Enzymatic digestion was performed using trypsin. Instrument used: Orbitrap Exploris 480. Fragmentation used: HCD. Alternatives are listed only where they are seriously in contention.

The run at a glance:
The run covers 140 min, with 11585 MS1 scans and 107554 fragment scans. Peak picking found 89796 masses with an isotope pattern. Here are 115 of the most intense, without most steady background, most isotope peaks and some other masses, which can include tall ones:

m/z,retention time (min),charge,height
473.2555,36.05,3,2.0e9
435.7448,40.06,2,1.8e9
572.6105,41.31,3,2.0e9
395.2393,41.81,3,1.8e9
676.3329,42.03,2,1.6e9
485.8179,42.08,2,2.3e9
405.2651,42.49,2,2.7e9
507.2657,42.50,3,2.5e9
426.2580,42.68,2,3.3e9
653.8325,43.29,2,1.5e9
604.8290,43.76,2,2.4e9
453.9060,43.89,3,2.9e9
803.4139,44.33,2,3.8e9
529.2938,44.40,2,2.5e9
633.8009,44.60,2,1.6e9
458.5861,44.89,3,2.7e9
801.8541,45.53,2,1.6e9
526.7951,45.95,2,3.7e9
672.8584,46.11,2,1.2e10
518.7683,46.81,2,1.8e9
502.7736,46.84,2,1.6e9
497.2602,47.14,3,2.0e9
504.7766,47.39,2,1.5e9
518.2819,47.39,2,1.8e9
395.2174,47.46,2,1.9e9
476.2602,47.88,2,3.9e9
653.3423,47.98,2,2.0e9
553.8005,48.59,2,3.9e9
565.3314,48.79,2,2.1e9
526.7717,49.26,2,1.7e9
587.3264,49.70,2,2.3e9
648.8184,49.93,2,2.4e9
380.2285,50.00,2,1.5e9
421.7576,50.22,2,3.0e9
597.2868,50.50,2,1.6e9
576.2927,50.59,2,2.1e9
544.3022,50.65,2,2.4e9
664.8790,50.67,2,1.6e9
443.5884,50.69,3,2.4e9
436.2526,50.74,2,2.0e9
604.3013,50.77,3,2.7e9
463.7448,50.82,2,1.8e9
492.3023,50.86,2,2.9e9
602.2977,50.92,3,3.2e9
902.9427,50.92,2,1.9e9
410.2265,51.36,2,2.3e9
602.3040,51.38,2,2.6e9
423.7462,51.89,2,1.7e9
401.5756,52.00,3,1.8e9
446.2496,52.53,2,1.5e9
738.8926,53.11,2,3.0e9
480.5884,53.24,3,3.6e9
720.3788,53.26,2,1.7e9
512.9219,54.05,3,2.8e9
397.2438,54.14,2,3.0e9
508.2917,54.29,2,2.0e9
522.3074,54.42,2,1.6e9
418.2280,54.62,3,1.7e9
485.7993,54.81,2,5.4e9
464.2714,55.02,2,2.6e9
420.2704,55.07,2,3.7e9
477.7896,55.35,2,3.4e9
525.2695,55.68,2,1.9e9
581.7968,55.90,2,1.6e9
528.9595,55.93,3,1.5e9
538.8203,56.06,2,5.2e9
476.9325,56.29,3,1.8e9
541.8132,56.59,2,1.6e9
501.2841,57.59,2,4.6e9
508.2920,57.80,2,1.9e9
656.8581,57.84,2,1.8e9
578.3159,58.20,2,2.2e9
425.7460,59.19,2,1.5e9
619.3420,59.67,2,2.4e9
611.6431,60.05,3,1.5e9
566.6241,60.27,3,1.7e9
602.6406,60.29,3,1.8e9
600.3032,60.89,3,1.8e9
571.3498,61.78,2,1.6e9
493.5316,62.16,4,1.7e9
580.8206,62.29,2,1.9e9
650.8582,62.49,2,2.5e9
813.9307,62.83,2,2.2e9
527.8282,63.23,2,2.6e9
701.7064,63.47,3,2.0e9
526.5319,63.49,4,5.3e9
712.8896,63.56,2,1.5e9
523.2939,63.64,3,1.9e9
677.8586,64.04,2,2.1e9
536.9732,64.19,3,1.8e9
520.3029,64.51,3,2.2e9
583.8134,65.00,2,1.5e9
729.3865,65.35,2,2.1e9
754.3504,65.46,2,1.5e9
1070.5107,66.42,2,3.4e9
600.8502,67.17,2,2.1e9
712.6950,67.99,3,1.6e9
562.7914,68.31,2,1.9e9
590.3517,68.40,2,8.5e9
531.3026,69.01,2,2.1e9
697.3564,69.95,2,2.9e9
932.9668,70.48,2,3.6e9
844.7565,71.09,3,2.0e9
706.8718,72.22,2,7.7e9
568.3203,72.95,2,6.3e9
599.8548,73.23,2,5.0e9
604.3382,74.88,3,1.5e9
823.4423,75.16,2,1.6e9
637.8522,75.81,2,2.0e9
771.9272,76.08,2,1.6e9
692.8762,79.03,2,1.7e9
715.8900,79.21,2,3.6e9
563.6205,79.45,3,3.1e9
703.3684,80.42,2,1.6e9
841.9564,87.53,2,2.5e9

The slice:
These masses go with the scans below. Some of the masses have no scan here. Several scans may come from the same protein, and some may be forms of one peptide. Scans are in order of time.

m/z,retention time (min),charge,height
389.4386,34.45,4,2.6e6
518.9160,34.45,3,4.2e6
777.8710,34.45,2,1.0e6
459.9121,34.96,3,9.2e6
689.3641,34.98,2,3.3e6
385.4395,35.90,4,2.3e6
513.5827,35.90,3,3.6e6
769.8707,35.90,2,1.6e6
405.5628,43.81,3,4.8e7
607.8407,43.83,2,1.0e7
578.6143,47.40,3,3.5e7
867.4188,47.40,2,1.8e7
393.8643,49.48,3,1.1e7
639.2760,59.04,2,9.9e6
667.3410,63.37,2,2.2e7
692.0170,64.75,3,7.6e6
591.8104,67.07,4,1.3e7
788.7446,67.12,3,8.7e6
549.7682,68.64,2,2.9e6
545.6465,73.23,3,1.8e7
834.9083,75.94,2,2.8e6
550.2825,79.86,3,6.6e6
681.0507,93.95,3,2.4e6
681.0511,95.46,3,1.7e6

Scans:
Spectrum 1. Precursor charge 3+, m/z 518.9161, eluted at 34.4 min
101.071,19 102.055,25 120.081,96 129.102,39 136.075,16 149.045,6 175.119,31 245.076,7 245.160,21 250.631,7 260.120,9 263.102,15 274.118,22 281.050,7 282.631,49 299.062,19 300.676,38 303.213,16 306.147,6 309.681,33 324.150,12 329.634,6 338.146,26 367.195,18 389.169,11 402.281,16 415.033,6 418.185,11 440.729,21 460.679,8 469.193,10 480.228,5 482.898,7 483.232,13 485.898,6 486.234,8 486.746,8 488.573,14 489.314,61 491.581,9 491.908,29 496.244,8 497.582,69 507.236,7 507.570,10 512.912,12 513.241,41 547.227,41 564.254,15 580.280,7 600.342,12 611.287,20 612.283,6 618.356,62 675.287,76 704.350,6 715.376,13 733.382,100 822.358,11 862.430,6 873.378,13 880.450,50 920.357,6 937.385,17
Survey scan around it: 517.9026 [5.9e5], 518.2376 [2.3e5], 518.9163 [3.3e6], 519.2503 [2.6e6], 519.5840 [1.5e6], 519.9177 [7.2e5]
Matches:
- M[Oxidation]RNEQFDESVKR	firm
Source protein: histidine kinase (phoR_6, A0A6N2VLL6, Bacteroides intestinalis)
Matched peaks:
  101.071 immonium Q
  102.055 immonium E
  120.081 immonium F
  175.119 y1
  245.076 int. DE
  245.160 y4²⁺
  263.102 int. FD
  274.118 b4²⁺
  300.676 y5-H2O²⁺
  303.213 y2
  309.681 y5²⁺
  329.634 b5-NH3²⁺
  338.146 b5²⁺
  367.195 y6²⁺
  402.281 y3
  418.185 b3
  440.729 y7²⁺
  460.679 b7-NH3²⁺
  469.193 b7²⁺
  483.232 b4-CH4SO
  489.314 y4
  496.244 y8-NH3²⁺
  497.582 prec-CH4SO³⁺
  512.912 prec-H2O³⁺
  513.241 prec-NH3³⁺
  547.227 b4
  600.342 y5-H2O
  611.287 b5-CH4SO
  618.356 y5
  675.287 b5
  704.350 y11²⁺
  715.376 y6-H2O
  733.382 y6
  822.358 b6
  873.378 b7-CH4SO
  880.450 y7
  920.357 b7-NH3
  937.385 b7

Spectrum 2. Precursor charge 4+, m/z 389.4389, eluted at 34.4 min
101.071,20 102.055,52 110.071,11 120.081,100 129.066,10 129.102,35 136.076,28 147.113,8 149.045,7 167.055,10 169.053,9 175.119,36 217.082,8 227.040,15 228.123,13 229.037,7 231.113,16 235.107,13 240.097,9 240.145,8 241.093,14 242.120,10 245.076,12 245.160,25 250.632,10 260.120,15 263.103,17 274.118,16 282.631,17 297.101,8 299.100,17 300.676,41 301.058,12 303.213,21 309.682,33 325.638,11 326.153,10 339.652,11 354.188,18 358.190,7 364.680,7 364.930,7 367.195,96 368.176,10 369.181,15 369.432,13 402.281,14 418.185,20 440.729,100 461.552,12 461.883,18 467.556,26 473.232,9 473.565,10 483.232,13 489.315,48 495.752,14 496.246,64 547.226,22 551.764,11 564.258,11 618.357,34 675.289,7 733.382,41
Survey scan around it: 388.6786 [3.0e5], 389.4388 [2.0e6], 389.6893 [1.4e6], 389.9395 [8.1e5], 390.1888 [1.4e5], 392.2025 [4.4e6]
The same neutral mass as scan 1, at another charge and at about the same time. Shared peaks include that scan's y3, y4, y4²⁺, y5, y5²⁺, y6, y6²⁺ and y7²⁺.
Matches:
- M[Oxidation]RNEQFDESVKR	firm
Source protein: histidine kinase (phoR_6, A0A6N2VLL6, Bacteroides intestinalis)
Matched peaks:
  101.071 immonium Q
  102.055 immonium E
  120.081 immonium F
  175.119 y1
  217.082 int. ES
  235.107 int. FD-CO
  240.145 b2-CH4SO
  245.076 int. DE
  245.160 y4²⁺
  263.103 int. FD
  274.118 b4²⁺
  300.676 y5-H2O²⁺
  303.213 y2
  309.682 y5²⁺
  354.188 b3-CH4SO
  358.190 y6-H2O²⁺
  367.195 y6²⁺
  402.281 y3
  418.185 b3
  440.729 y7²⁺
  483.232 b4-CH4SO
  489.315 y4
  495.752 y8-H2O²⁺
  496.246 y8-NH3²⁺
  547.226 b4
  618.357 y5
  675.289 b5
  733.382 y6

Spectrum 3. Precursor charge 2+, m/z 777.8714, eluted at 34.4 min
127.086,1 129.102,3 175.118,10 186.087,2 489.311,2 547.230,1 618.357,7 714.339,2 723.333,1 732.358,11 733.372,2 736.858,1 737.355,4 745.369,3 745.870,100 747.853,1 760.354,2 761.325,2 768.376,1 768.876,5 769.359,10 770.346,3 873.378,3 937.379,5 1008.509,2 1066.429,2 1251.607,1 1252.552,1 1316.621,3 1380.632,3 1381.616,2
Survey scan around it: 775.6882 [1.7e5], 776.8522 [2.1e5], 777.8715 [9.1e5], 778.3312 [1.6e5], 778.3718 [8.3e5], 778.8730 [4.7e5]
Same neutral mass as scan 2, in a different charge state and at about the same time. Shared peaks include scan 2's b4, y1, y4, y5 and y6.
Matches:
- M[Oxidation]RNEQFDESVKR	firm
Source protein: histidine kinase (phoR_6, A0A6N2VLL6, Bacteroides intestinalis)
Matched peaks:
  175.118 y1
  489.311 y4
  547.230 b4
  618.357 y5
  733.372 y6
  745.870 prec-CH4SO²⁺
  768.876 prec-H2O²⁺
  769.359 prec-NH3²⁺
  873.378 b7-CH4SO
  937.379 b7
  1008.509 y8
  1066.429 b8
  1251.607 y10
  1316.621 b11-CH4SO
  1380.632 b11

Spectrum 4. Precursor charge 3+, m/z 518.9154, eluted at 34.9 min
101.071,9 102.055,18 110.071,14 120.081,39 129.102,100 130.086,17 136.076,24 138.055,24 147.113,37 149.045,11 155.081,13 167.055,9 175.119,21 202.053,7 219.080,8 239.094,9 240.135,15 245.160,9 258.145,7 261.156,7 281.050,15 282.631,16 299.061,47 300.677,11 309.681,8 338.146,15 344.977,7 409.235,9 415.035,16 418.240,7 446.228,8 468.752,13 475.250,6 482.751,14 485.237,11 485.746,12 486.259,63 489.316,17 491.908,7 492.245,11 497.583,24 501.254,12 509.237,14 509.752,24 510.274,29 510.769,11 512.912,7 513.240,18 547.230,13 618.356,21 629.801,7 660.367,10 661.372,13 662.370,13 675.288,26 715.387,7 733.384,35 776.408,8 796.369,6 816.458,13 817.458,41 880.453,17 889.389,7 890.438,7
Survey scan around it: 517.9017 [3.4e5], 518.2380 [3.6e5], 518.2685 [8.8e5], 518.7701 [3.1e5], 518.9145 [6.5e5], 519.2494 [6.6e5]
The same precursor as scan 1 and at about the same time. Shared peaks include that scan's b5²⁺, y1, y4, y4²⁺, y5, y5²⁺, y6 and y7.
Matches:
- M[Oxidation]RNEQFDESVKR	firm
Source protein: histidine kinase (phoR_6, A0A6N2VLL6, Bacteroides intestinalis)
Matched peaks:
  101.071 immonium Q
  102.055 immonium E
  120.081 immonium F
  175.119 y1
  245.160 y4²⁺
  300.677 y5-H2O²⁺
  309.681 y5²⁺
  338.146 b5²⁺
  489.316 y4
  497.583 prec-CH4SO³⁺
  512.912 prec-H2O³⁺
  513.240 prec-NH3³⁺
  547.230 b4
  618.356 y5
  675.288 b5
  733.384 y6
  880.453 y7

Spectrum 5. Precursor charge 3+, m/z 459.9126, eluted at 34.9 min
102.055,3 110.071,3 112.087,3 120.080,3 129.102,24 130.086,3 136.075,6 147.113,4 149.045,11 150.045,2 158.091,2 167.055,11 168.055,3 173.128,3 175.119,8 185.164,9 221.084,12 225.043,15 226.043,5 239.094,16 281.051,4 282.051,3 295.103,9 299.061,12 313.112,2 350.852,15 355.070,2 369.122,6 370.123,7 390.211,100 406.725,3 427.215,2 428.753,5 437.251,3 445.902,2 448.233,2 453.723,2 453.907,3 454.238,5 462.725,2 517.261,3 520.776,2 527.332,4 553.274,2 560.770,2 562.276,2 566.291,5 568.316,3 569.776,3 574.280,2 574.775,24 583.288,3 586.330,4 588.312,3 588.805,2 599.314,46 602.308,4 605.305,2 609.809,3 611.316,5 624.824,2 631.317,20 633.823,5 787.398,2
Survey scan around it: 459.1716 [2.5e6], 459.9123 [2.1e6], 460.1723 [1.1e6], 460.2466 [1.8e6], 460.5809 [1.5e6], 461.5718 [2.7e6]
Matches:
- VIDRDGREVYR	firm
Source protein: histidine kinase (phoR_6, A0A6N2VLL6, Bacteroides intestinalis)
Matched peaks:
  102.055 immonium E
  112.087 immonium R-NH3
  136.075 immonium Y
  158.091 y1-NH3
  175.119 y1
  185.164 a2
  350.852 y8³⁺
  390.211 y6²⁺
  406.725 b7²⁺
  437.251 y3
  453.907 prec-H2O³⁺
  454.238 prec-NH3³⁺
  462.725 b8-NH3²⁺
  517.261 y8-NH3²⁺
  520.776 b9²⁺
  566.291 y4
  574.280 y9-H2O²⁺
  574.775 y9-NH3²⁺
  583.288 y9²⁺
  599.314 b5
  602.308 b10²⁺
  631.317 y10-NH3²⁺

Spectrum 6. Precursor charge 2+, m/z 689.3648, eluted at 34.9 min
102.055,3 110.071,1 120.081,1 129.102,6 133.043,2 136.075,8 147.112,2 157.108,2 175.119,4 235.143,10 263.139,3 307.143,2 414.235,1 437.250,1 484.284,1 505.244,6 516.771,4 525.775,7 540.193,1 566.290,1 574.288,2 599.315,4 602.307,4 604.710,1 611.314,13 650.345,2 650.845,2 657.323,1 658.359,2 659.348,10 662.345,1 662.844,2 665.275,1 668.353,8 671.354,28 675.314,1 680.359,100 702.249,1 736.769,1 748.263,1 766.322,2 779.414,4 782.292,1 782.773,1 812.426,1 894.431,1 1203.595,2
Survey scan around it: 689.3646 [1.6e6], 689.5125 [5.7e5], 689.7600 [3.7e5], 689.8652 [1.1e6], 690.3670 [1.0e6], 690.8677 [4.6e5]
Same neutral mass as scan 5, at another charge and at about the same time. Recurring here: scan 5's b5, b10²⁺, y1, y3 and y4.
Matches:
- VIDRDGREVYR	firm
Source protein: histidine kinase (phoR_6, A0A6N2VLL6, Bacteroides intestinalis)
Matched peaks:
  102.055 immonium E
  136.075 immonium Y
  157.108 y1-H2O
  175.119 y1
  235.143 int. VY-CO
  263.139 int. VY
  437.250 y3
  484.284 b4
  516.771 y8-H2O²⁺
  525.775 y8²⁺
  566.290 y4
  574.288 y9-H2O²⁺
  599.315 b5
  602.307 b10²⁺
  680.359 prec-H2O²⁺
  779.414 y6
  812.426 b7
  894.431 y7
  1203.595 b10

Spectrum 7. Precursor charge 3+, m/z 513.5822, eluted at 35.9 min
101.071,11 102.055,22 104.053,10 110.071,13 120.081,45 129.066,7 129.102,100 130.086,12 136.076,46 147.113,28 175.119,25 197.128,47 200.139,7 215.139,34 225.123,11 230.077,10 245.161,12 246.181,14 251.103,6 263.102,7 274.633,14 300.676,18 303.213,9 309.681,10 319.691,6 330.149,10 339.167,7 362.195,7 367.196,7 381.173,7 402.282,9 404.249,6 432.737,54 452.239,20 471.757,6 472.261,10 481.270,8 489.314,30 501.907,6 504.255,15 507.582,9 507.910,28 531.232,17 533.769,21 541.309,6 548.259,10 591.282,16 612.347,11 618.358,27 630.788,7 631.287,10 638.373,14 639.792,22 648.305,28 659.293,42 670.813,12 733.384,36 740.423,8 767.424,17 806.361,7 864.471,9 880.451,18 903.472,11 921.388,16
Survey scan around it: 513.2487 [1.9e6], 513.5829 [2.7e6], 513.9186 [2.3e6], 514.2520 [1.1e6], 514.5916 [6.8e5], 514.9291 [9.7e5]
Compared with scan 4, this peptide measures about 16.00 Da lighter. Recurring here: scan 4's y1, y4, y4²⁺, y5, y5²⁺, y6 and y7. Shifted by that mass, divided by the ion's charge: scan 4's b4 to 531.232, b5 to 659.293, b5²⁺ to 330.149.
Matches:
- MRNEQFDESVKR	firm
Source protein: histidine kinase (phoR_6, A0A6N2VLL6, Bacteroides intestinalis)
Matched peaks:
  101.071 immonium Q
  102.055 immonium E
  104.053 immonium M
  120.081 immonium F
  175.119 y1
  245.161 y4²⁺
  300.676 y5-H2O²⁺
  303.213 y2
  309.681 y5²⁺
  330.149 b5²⁺
  367.196 y6²⁺
  402.282 y3
  489.314 y4
  507.582 prec-H2O³⁺
  507.910 prec-NH3³⁺
  531.232 b4
  618.358 y5
  659.293 b5
  733.384 y6
  806.361 b6
  880.451 y7
  921.388 b7

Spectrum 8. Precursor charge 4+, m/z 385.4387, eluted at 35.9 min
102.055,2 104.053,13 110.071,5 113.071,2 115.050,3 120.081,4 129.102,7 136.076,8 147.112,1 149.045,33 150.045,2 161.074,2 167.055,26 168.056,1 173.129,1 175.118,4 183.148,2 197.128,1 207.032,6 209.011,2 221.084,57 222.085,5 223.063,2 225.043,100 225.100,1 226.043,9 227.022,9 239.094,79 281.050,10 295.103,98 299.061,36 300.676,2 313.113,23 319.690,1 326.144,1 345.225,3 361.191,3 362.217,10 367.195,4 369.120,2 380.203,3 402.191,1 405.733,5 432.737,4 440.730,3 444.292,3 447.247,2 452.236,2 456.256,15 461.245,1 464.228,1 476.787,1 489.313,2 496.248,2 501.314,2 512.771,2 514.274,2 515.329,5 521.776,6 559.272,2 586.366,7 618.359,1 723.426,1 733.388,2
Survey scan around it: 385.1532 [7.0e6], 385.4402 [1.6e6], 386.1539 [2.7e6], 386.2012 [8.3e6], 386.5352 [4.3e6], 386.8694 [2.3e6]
The same neutral mass as scan 7, at another charge and at about the same time. The peaks in common include that scan's y1, y4, y5, y6 and y6²⁺.
Matches:
- MRNEQFDESVKR	good
Source protein: histidine kinase (phoR_6, A0A6N2VLL6, Bacteroides intestinalis)
Matched peaks:
  102.055 immonium E
  104.053 immonium M
  120.081 immonium F
  175.118 y1
  300.676 y5-H2O²⁺
  367.195 y6²⁺
  402.191 b3
  440.730 y7²⁺
  489.313 y4
  496.248 y8-NH3²⁺
  618.359 y5
  733.388 y6

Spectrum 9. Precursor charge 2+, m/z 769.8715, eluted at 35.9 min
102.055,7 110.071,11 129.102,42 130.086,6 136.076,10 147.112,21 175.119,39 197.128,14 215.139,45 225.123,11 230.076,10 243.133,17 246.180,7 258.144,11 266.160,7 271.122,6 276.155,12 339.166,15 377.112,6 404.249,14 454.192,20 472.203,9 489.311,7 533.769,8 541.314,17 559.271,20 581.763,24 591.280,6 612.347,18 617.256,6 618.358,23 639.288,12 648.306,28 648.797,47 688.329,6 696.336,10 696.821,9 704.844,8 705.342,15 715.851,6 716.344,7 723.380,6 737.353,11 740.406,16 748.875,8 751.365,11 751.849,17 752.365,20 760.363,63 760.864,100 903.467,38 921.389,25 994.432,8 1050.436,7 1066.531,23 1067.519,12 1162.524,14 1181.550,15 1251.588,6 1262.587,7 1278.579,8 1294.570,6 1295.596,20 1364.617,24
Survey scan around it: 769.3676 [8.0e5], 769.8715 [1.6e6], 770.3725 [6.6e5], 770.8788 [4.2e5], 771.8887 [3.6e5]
Matches:
- ELNDYYQAHKEK isolated at M+1	good
Matched peaks:
  102.055 a1
  110.071 immonium H
  129.102 y1-H2O
  130.086 y1-NH3
  136.076 immonium Y
  147.112 y1
  215.139 a2
  225.123 b2-H2O
  230.076 int. ND
  243.133 b2
  258.144 y2-H2O
  266.160 int. HK
  276.155 y2
  339.166 b3-H2O
  404.249 y3
  454.192 b4-H2O
  472.203 b4
  533.769 y8²⁺
  541.314 y4
  591.280 y9²⁺
  612.347 y5
  617.256 b5-H2O
  648.306 y10²⁺
  696.336 y11-NH3²⁺
  704.844 y11²⁺
  705.342 y11²⁺ 13C
  723.380 y6-NH3
  740.406 y6
  760.363 prec-H2O²⁺
  760.864 prec-H2O²⁺ 13C
  903.467 y7
  1066.531 y8
  1181.550 y9
  1262.587 b10
  1278.579 y10-NH3
  1295.596 y10

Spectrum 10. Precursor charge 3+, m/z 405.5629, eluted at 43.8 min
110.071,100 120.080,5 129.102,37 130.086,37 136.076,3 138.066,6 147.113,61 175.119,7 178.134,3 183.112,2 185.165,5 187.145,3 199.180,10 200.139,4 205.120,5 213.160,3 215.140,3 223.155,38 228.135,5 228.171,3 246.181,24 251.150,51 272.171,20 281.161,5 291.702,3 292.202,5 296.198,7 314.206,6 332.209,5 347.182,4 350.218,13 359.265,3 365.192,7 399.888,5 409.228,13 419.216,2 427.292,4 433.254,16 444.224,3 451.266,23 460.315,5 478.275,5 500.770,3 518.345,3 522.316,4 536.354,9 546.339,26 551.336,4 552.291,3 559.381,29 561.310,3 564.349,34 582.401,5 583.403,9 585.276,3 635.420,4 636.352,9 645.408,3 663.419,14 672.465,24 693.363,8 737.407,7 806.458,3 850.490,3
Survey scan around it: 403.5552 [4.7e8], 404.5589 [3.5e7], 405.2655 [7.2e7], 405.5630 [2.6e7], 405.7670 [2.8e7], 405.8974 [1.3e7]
Matches:
- HLNLTNIHPR	firm
Source protein: DNA-binding transcriptional activator of the SARP family (DWZ32_17065, A0AB37M5X9, Bacteroides intestinalis)
Matched peaks:
  110.071 immonium H
  175.119 y1
  205.120 y3²⁺
  223.155 a2
  251.150 b2
  272.171 y2
  281.161 b5-H2O²⁺
  347.182 b6²⁺
  365.192 b3
  399.888 prec-NH3³⁺
  409.228 y3
  478.275 b4
  522.316 y4
  561.310 b5-H2O
  636.352 y5
  693.363 b6
  737.407 y6
  806.458 b7
  850.490 y7
Another precursor seems to contribute: HLVTIVK (2+, m/z 405.27): y1 147.113, y2 246.181, b3 350.218, y3 359.265, b4 451.266, y4 460.315, y5 559.381, b5 564.349, b6 663.419, y6 672.465

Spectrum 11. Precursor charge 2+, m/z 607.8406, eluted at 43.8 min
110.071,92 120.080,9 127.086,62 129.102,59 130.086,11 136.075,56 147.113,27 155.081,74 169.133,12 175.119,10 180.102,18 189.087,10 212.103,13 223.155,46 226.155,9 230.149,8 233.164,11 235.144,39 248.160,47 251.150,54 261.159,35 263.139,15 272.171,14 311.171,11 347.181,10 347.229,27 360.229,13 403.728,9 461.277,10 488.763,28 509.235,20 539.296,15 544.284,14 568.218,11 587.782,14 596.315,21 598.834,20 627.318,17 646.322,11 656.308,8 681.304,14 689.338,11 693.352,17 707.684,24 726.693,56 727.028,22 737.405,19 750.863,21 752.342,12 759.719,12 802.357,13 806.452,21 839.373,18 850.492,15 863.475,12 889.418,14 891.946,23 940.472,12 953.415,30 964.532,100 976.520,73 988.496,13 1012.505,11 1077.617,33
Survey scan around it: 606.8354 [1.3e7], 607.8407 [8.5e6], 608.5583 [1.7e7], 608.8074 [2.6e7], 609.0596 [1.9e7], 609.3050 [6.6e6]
The same neutral mass as scan 10, in a different charge state and at about the same time. Recurring here: scan 10's b2, b7, y1, y2, y6 and y7.
Matches:
- HLNLTNIHPR	firm
Source protein: DNA-binding transcriptional activator of the SARP family (DWZ32_17065, A0AB37M5X9, Bacteroides intestinalis)
Matched peaks:
  110.071 immonium H
  175.119 y1
  223.155 a2
  251.150 b2
  272.171 y2
  403.728 b7²⁺
  598.834 prec-H2O²⁺
  737.405 y6
  806.452 b7
  850.492 y7
  964.532 y8
  1077.617 y9
Another precursor seems to contribute: VYNSALNM[Oxidation]C[Carbamidomethyl]K (2+, m/z 608.28): y1 147.113, b2 263.139, y4 568.218, y5 681.304, y6 752.342, y7 839.373, y8 953.415

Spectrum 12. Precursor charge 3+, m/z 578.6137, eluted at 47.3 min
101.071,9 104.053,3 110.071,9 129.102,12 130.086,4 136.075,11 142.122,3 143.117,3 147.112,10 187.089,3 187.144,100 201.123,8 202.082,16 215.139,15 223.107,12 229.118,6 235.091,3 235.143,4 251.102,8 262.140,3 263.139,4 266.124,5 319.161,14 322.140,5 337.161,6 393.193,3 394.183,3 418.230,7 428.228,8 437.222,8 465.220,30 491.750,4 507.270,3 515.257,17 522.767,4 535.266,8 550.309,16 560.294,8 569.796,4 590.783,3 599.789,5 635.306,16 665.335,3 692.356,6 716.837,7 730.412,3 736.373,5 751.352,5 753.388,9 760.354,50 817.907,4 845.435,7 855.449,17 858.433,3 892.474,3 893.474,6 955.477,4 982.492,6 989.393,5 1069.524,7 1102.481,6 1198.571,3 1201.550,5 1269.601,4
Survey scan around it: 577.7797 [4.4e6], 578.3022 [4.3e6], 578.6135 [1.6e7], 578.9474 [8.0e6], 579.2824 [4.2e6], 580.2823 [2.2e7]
Matches:
- TISYAESHDQALVGDK	firm
Source protein: 1,4-alpha-glucan branching enzyme (DWX27_04635, A0AAQ0LPH2, Bacteroides intestinalis)
Matched peaks:
  101.071 immonium Q
  110.071 immonium H
  129.102 y1-H2O
  130.086 y1-NH3
  136.075 immonium Y
  147.112 y1
  187.144 a2
  201.123 int. IS
  215.139 b2
  223.107 int. SY-CO
  251.102 int. SY
  262.140 y2
  319.161 y3
  322.140 int. SYA
  418.230 y4
  491.750 y9²⁺
  535.266 y10²⁺
  590.783 y11-H2O²⁺
  599.789 y11²⁺
  635.306 y12²⁺
  716.837 y13²⁺
  730.412 y7
  751.352 y14-H2O²⁺
  760.354 y14²⁺
  845.435 y8
  982.492 y9
  1069.524 y10
  1198.571 y11
  1269.601 y12

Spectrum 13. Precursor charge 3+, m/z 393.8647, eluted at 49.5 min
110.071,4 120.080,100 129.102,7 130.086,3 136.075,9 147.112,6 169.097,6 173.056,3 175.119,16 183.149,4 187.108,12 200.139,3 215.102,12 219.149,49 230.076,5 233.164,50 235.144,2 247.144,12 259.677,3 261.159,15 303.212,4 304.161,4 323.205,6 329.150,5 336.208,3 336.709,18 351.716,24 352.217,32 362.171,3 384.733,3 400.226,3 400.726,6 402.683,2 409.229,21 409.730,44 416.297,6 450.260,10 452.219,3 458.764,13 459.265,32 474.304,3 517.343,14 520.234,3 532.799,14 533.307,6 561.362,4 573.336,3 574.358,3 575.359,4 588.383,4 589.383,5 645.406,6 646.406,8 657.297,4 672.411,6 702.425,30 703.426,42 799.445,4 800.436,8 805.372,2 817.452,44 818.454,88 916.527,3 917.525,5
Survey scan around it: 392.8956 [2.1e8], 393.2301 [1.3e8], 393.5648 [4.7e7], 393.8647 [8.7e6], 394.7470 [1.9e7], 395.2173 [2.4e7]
Matches:
- LYVFHTDER	firm
Source protein: DNA-binding transcriptional activator of the SARP family (DWZ32_17065, A0AB37M5X9, Bacteroides intestinalis)
Matched peaks:
  110.071 immonium H
  120.080 immonium F
  136.075 immonium Y
  175.119 y1
  304.161 y2
  329.150 y5²⁺
  402.683 y6²⁺
  452.219 y7²⁺
  520.234 y4
  657.297 y5
Another precursor seems to contribute: IFVDGGATLKR (3+, m/z 392.90): b2 261.159, y2 303.212, y3 416.297, y4 517.343, y5 588.383, y6 645.406, y7 702.425, y8 817.452

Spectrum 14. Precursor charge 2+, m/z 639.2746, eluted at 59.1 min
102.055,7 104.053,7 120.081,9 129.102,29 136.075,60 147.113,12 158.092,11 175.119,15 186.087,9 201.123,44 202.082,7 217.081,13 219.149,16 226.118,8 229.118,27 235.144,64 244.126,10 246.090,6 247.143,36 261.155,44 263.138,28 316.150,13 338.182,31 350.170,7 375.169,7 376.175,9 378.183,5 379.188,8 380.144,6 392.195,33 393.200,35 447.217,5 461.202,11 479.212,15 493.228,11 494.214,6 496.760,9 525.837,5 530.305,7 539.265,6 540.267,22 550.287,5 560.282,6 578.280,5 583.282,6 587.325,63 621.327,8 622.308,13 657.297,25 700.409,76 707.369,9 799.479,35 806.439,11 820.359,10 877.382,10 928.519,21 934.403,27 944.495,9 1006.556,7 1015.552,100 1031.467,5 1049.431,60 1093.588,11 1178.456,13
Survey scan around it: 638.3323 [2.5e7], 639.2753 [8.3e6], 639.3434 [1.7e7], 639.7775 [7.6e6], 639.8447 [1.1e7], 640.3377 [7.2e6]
Matches:
- VEDGGYGFDYR	firm
Source protein: 1,4-alpha-glucan branching enzyme (DWX27_04635, A0AAQ0LPH2, Bacteroides intestinalis)
Matched peaks:
  102.055 immonium E
  120.081 immonium F
  136.075 immonium Y
  158.092 y1-NH3
  175.119 y1
  201.123 a2
  229.118 b2
  316.150 a3
  338.182 y2
  657.297 y5
  820.359 y6
  877.382 y7
  934.403 y8
  1049.431 y9
Another precursor seems to contribute: VYSEVIGNIQR (2+, m/z 639.35): b2 263.138, b3 350.170, b4 479.212, y4 530.305, b5 578.280, y5 587.325, y6 700.409, y7 799.479, y8 928.519, y9 1015.552

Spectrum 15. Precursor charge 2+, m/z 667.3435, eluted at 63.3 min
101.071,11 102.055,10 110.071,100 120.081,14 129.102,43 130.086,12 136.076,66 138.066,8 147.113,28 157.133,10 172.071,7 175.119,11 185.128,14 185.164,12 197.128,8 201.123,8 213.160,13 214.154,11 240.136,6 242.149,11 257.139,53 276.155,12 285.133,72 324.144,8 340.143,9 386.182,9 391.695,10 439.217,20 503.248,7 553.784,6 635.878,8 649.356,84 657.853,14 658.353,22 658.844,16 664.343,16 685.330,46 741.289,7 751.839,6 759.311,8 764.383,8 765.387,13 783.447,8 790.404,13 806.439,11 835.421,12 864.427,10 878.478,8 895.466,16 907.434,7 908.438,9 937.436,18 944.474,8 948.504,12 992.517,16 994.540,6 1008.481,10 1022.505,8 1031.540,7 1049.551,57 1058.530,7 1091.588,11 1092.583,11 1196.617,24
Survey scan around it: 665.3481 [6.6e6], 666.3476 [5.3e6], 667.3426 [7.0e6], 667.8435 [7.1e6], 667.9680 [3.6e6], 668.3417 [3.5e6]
Matches:
- HFTIADPLYEK	firm
Source protein: 1,4-alpha-glucan branching enzyme (DWX27_04635, A0AAQ0LPH2, Bacteroides intestinalis)
Matched peaks:
  102.055 immonium E
  110.071 immonium H
  120.081 immonium F
  129.102 y1-H2O
  130.086 y1-NH3
  136.076 immonium Y
  147.113 y1
  157.133 int. IA-CO
  185.128 int. IA
  257.139 a2
  276.155 y2
  285.133 b2
  386.182 b3
  391.695 b7²⁺
  439.217 y3
  503.248 int. PLYE
  649.356 y5
  685.330 b6
  764.383 y6
  835.421 y7
  895.466 b8
  948.504 y8
  1031.540 y9-H2O
  1049.551 y9
  1058.530 b9
  1196.617 y10

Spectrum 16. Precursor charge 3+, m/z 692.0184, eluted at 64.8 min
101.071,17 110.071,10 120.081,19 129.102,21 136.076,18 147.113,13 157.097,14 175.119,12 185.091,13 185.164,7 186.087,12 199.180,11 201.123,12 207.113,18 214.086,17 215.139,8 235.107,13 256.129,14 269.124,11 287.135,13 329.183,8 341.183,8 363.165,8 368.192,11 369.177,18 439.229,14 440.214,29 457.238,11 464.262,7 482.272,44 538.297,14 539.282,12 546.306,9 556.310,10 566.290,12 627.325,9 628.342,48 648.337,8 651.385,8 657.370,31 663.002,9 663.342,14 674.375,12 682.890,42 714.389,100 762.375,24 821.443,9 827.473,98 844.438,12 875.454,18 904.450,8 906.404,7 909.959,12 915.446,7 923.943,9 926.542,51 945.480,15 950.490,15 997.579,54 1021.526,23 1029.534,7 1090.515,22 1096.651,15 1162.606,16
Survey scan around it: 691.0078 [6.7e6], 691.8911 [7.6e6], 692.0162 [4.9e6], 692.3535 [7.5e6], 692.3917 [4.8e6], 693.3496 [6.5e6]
Matches:
- SPAMFQHISTVINDETKR	firm
Source protein: histidine kinase (phoR_6, A0A6N2VLL6, Bacteroides intestinalis)
Matched peaks:
  101.071 immonium Q
  110.071 immonium H
  120.081 immonium F
  157.097 a2
  175.119 y1
  185.091 b2
  256.129 b3
  538.297 y9²⁺
  648.337 y5
  762.375 y6
  844.438 y14²⁺
  875.454 y7
  909.959 y15²⁺
  945.480 y16²⁺
  1162.606 y10
Another precursor seems to contribute: QGTVAVIGPLGNTR (2+, m/z 691.89): b2 186.087, b3 287.135, b5 457.238, b6 556.310, y6 657.370, y7 714.389, y8 827.473, y9 926.542, y10 997.579, y11 1096.651

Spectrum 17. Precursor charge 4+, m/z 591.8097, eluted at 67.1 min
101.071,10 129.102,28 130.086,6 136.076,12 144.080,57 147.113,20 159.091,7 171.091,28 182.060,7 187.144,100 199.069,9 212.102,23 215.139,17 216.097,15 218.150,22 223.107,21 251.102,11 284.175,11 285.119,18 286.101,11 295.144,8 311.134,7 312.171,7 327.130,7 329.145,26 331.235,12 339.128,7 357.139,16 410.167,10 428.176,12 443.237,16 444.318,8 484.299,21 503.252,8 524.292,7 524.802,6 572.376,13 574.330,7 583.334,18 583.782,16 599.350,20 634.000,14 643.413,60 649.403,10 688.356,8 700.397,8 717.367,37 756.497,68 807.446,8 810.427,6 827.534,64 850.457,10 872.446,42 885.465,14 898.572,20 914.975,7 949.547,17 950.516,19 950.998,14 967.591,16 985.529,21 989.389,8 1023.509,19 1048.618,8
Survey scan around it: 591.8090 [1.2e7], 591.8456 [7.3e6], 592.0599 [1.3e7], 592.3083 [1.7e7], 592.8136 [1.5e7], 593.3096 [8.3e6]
Relative to scan 12, the neutral mass is about 630.39 Da heavier. The peaks in common include that scan's b2. Shifted by that mass, divided by the ion's charge: scan 12's y3 to 949.547 (y8 here), y4 to 1048.618 (y9 here), y10²⁺ to 850.457 (y15²⁺ here), y11²⁺ to 914.975 (y16²⁺ here).
Matches:
- TISYAESHDQALVGDKTIIFR	good
Source protein: 1,4-alpha-glucan branching enzyme (DWX27_04635, A0AAQ0LPH2, Bacteroides intestinalis)
Matched peaks:
  101.071 immonium Q
  136.076 immonium Y
  187.144 a2
  215.139 b2
  634.000 y17³⁺
  649.403 y5
  688.356 y18³⁺
  717.367 y19³⁺
  850.457 y15²⁺
  914.975 y16²⁺
  949.547 y8
  1023.509 y18-NH3²⁺
  1048.618 y9

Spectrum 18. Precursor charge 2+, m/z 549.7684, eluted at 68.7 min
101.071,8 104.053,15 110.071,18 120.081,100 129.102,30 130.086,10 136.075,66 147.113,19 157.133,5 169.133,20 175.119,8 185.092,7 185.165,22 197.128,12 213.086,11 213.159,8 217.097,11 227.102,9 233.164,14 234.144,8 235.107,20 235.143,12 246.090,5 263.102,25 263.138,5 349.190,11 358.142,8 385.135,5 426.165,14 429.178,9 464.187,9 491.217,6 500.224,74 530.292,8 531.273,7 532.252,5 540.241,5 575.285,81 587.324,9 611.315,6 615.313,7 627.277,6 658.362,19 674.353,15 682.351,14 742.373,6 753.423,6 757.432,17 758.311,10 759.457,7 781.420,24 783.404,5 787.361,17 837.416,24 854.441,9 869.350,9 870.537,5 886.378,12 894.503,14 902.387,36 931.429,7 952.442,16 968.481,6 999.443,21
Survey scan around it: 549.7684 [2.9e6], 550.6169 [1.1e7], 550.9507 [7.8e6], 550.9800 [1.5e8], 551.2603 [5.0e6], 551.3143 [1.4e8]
Matches:
- VLQMSMFDK	firm
Source protein: histidine kinase (phoR_6, A0A6N2VLL6, Bacteroides intestinalis)
Matched peaks:
  101.071 immonium Q
  104.053 immonium M
  120.081 immonium F
  129.102 y1-H2O
  130.086 y1-NH3
  147.113 y1
  185.165 a2
  213.159 b2
  540.241 y4
  627.277 y5
  758.311 y6
  837.416 b7
  869.350 y7-NH3
  886.378 y7
  952.442 b8

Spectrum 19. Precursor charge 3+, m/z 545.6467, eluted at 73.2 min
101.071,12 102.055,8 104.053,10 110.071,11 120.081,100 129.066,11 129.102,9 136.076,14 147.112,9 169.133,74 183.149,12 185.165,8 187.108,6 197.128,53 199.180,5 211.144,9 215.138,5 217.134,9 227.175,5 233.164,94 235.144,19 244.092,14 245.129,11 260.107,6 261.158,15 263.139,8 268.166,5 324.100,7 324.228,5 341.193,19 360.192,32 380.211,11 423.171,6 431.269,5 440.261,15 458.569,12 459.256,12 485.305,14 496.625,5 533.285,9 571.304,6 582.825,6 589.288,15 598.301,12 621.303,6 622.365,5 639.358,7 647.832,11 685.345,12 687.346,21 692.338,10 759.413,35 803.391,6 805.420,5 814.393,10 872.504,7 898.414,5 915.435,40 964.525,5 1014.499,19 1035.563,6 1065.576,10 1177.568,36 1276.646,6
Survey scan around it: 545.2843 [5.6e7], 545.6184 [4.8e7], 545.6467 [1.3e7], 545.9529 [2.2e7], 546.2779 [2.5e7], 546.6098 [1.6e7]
Matches:
- FPILVTGDAVHPIQK	firm
Source protein: DNA-binding transcriptional activator of the SARP family (DWZ32_17065, A0AB37M5X9, Bacteroides intestinalis)
Matched peaks:
  101.071 immonium Q
  110.071 immonium H
  120.081 immonium F
  129.102 y1-H2O
  147.112 y1
  217.134 a2
  245.129 b2
  485.305 y4
  496.625 y14³⁺
  533.285 y10²⁺
  582.825 y11²⁺
  622.365 y5
  639.358 y12²⁺
  964.525 y9
  1065.576 y10
Another precursor seems to contribute: FIPVYVTENMVGHK (3+, m/z 545.28): b2 261.158, y3 341.193, y4 440.261, y5 571.304, y6 685.345, y8 915.435, y9 1014.499, y10 1177.568

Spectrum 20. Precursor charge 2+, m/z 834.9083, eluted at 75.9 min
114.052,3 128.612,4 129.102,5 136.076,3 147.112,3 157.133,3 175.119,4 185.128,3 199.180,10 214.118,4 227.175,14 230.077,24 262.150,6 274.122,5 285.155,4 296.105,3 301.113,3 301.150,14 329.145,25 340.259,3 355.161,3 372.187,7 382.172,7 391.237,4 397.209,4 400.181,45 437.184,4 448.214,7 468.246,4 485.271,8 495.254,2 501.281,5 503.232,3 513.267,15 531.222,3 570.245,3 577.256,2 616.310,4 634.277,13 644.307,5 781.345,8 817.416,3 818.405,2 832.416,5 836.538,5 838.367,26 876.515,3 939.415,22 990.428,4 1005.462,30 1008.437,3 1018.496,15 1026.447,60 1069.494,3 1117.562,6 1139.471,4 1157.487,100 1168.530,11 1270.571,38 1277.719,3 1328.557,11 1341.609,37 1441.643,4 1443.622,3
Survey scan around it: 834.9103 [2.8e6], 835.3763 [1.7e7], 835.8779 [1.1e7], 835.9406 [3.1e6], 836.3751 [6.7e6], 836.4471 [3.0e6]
Matches:
- LLIC[Carbamidomethyl]YPYEDTPQR isolated at M+1	good
Source protein: DNA-binding transcriptional activator of the SARP family (DWZ32_17065, A0AB37M5X9, Bacteroides intestinalis)
Matched peaks:
  136.076 immonium Y
  175.119 y1
  199.180 a2
  227.175 b2
  340.259 b3
  501.281 y4
  503.232 y8²⁺
  616.310 y5
  1005.462 y8
  1168.530 y9
  1328.557 y10
  1441.643 y11

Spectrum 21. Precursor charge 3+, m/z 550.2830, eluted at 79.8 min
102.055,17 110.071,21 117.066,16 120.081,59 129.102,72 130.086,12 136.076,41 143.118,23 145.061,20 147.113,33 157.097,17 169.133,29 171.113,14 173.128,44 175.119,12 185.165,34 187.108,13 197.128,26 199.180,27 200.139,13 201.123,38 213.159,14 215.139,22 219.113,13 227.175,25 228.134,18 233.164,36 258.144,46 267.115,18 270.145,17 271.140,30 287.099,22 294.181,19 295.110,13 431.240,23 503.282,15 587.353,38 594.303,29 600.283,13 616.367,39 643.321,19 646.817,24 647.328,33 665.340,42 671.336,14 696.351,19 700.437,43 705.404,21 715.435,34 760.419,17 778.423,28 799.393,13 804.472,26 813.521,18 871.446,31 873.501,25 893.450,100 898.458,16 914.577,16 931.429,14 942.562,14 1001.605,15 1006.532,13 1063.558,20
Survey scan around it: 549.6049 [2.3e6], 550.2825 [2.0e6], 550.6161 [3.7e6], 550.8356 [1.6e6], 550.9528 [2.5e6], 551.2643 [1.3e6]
Matches:
- SGLVDNGIDLAYHFK	firm
Source protein: histidine kinase (phoR_6, A0A6N2VLL6, Bacteroides intestinalis)
Matched peaks:
  110.071 immonium H
  117.066 a2
  120.081 immonium F
  129.102 y1-H2O
  130.086 y1-NH3
  136.076 immonium Y
  145.061 b2
  147.113 y1
  258.144 b3
  287.099 int. DNG
  294.181 y2
  431.240 y3
  594.303 y4
  646.817 y11²⁺
  665.340 y5
  696.351 y12²⁺
  778.423 y6
  893.450 y7
  1006.532 y8
  1063.558 y9

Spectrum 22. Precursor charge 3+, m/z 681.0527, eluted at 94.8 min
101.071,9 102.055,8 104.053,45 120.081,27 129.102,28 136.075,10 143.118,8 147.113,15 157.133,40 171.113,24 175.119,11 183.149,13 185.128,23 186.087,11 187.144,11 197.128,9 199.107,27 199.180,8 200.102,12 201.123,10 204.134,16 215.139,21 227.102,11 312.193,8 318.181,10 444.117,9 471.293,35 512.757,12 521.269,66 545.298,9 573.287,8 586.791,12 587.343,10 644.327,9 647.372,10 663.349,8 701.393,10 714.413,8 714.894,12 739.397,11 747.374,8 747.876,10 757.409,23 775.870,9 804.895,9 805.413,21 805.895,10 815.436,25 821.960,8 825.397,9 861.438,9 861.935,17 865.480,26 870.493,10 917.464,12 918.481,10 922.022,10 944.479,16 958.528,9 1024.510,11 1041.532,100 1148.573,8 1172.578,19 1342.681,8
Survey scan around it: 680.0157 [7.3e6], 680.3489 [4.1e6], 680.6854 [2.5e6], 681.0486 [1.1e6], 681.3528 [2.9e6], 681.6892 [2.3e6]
Matches:
- TPISTISLAAQMLKDPAVGK	good
Source protein: histidine kinase (phoR_6, A0A6N2VLL6, Bacteroides intestinalis)
Matched peaks:
  101.071 immonium Q
  104.053 immonium M
  129.102 y1-H2O
  147.113 y1
  171.113 a2
  199.107 b2
  204.134 y2
  312.193 b3
  471.293 y5
  714.413 y7
  714.894 y14²⁺
  821.960 y16²⁺
  865.480 y17²⁺
  922.022 y18²⁺
  958.528 y9
Another precursor seems to contribute: AIIDSSLGIMPENNGEIIR (3+, m/z 681.36): y1 175.119, b2 185.128, y6 701.393, b8 757.409, y7 815.436, b9 870.493, y8 944.479, y9 1041.532, y10 1172.578, y12 1342.681

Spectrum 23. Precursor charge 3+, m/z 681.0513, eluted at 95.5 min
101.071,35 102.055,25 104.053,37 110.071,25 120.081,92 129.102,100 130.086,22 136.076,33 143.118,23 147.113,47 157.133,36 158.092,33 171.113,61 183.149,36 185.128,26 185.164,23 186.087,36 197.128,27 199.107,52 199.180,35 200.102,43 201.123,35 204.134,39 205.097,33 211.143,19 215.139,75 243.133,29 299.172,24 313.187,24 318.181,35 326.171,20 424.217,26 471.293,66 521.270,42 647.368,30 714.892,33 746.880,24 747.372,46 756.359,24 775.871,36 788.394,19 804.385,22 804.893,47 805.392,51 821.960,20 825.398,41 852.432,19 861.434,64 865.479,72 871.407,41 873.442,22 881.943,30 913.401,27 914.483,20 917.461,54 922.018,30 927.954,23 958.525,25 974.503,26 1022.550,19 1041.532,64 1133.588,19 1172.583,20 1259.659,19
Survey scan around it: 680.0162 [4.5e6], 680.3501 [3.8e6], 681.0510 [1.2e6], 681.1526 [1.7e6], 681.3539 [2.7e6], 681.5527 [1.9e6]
The same precursor as scan 22. The peaks in common include scan 22's y1, y2, y5, y9, y14²⁺, y16²⁺, y17²⁺ and y18²⁺.
Matches:
- TPISTISLAAQMLKDPAVGK	good
Source protein: histidine kinase (phoR_6, A0A6N2VLL6, Bacteroides intestinalis)
Matched peaks:
  101.071 immonium Q
  104.053 immonium M
  129.102 y1-H2O
  130.086 y1-NH3
  147.113 y1
  171.113 a2
  199.107 b2
  204.134 y2
  471.293 y5
  647.368 y19³⁺
  714.892 y14²⁺
  821.960 y16²⁺
  865.479 y17²⁺
  922.018 y18²⁺
  958.525 y9

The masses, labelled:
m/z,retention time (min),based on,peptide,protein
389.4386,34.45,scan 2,M[Oxidation]RNEQFDESVKR,histidine kinase (A0A6N2VLL6)
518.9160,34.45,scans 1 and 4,M[Oxidation]RNEQFDESVKR,histidine kinase (A0A6N2VLL6)
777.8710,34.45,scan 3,M[Oxidation]RNEQFDESVKR,histidine kinase (A0A6N2VLL6)
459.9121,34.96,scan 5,VIDRDGREVYR,histidine kinase (A0A6N2VLL6)
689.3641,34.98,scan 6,VIDRDGREVYR,histidine kinase (A0A6N2VLL6)
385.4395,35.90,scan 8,MRNEQFDESVKR,histidine kinase (A0A6N2VLL6)
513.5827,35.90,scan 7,MRNEQFDESVKR,histidine kinase (A0A6N2VLL6)
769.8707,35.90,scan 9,ELNDYYQAHKEK isolated at M+1,-
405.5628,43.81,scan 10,HLNLTNIHPR,DNA-binding transcriptional activator of the SARP family (A0AB37M5X9)
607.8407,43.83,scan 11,HLNLTNIHPR,DNA-binding transcriptional activator of the SARP family (A0AB37M5X9)
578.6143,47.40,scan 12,TISYAESHDQALVGDK,"1,4-alpha-glucan branching enzyme (A0AAQ0LPH2)"
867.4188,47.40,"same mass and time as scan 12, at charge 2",TISYAESHDQALVGDK,"1,4-alpha-glucan branching enzyme (A0AAQ0LPH2)"
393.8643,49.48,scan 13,LYVFHTDER,DNA-binding transcriptional activator of the SARP family (A0AB37M5X9)
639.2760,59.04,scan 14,VEDGGYGFDYR,"1,4-alpha-glucan branching enzyme (A0AAQ0LPH2)"
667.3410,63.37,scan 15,HFTIADPLYEK,"1,4-alpha-glucan branching enzyme (A0AAQ0LPH2)"
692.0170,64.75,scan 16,SPAMFQHISTVINDETKR,histidine kinase (A0A6N2VLL6)
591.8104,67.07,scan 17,TISYAESHDQALVGDKTIIFR,"1,4-alpha-glucan branching enzyme (A0AAQ0LPH2)"
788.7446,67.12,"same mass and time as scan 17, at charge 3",TISYAESHDQALVGDKTIIFR,"1,4-alpha-glucan branching enzyme (A0AAQ0LPH2)"
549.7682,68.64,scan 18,VLQMSMFDK,histidine kinase (A0A6N2VLL6)
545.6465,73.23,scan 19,FPILVTGDAVHPIQK,DNA-binding transcriptional activator of the SARP family (A0AB37M5X9)
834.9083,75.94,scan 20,LLIC[Carbamidomethyl]YPYEDTPQR isolated at M+1,DNA-binding transcriptional activator of the SARP family (A0AB37M5X9)
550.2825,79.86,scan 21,SGLVDNGIDLAYHFK,histidine kinase (A0A6N2VLL6)
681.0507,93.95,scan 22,TPISTISLAAQMLKDPAVGK,histidine kinase (A0A6N2VLL6)
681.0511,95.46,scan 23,TPISTISLAAQMLKDPAVGK,histidine kinase (A0A6N2VLL6)

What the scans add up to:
- Scans 1, 2, 3, 4, 5, 6, 7, 8, 16, 18, 21, 22 and 23: 6 peptides of histidine kinase (phoR_6, A0A6N2VLL6, Bacteroides intestinalis). These scans cover residues 34-45, 182-207, 298-335 and 343-351 of its 513 residues.
- Scans 10, 11, 13, 19 and 20: 4 peptides of DNA-binding transcriptional activator of the SARP family (DWZ32_17065, A0AB37M5X9, Bacteroides intestinalis). These scans cover residues 97-111, 257-265 and 355-377 of its 865 residues.
- Scans 12, 14, 15 and 17: 4 peptides of 1,4-alpha-glucan branching enzyme (DWX27_04635, A0AAQ0LPH2, Bacteroides intestinalis). These scans cover residues 394-404, 443-463 and 637-647 of its 669 residues.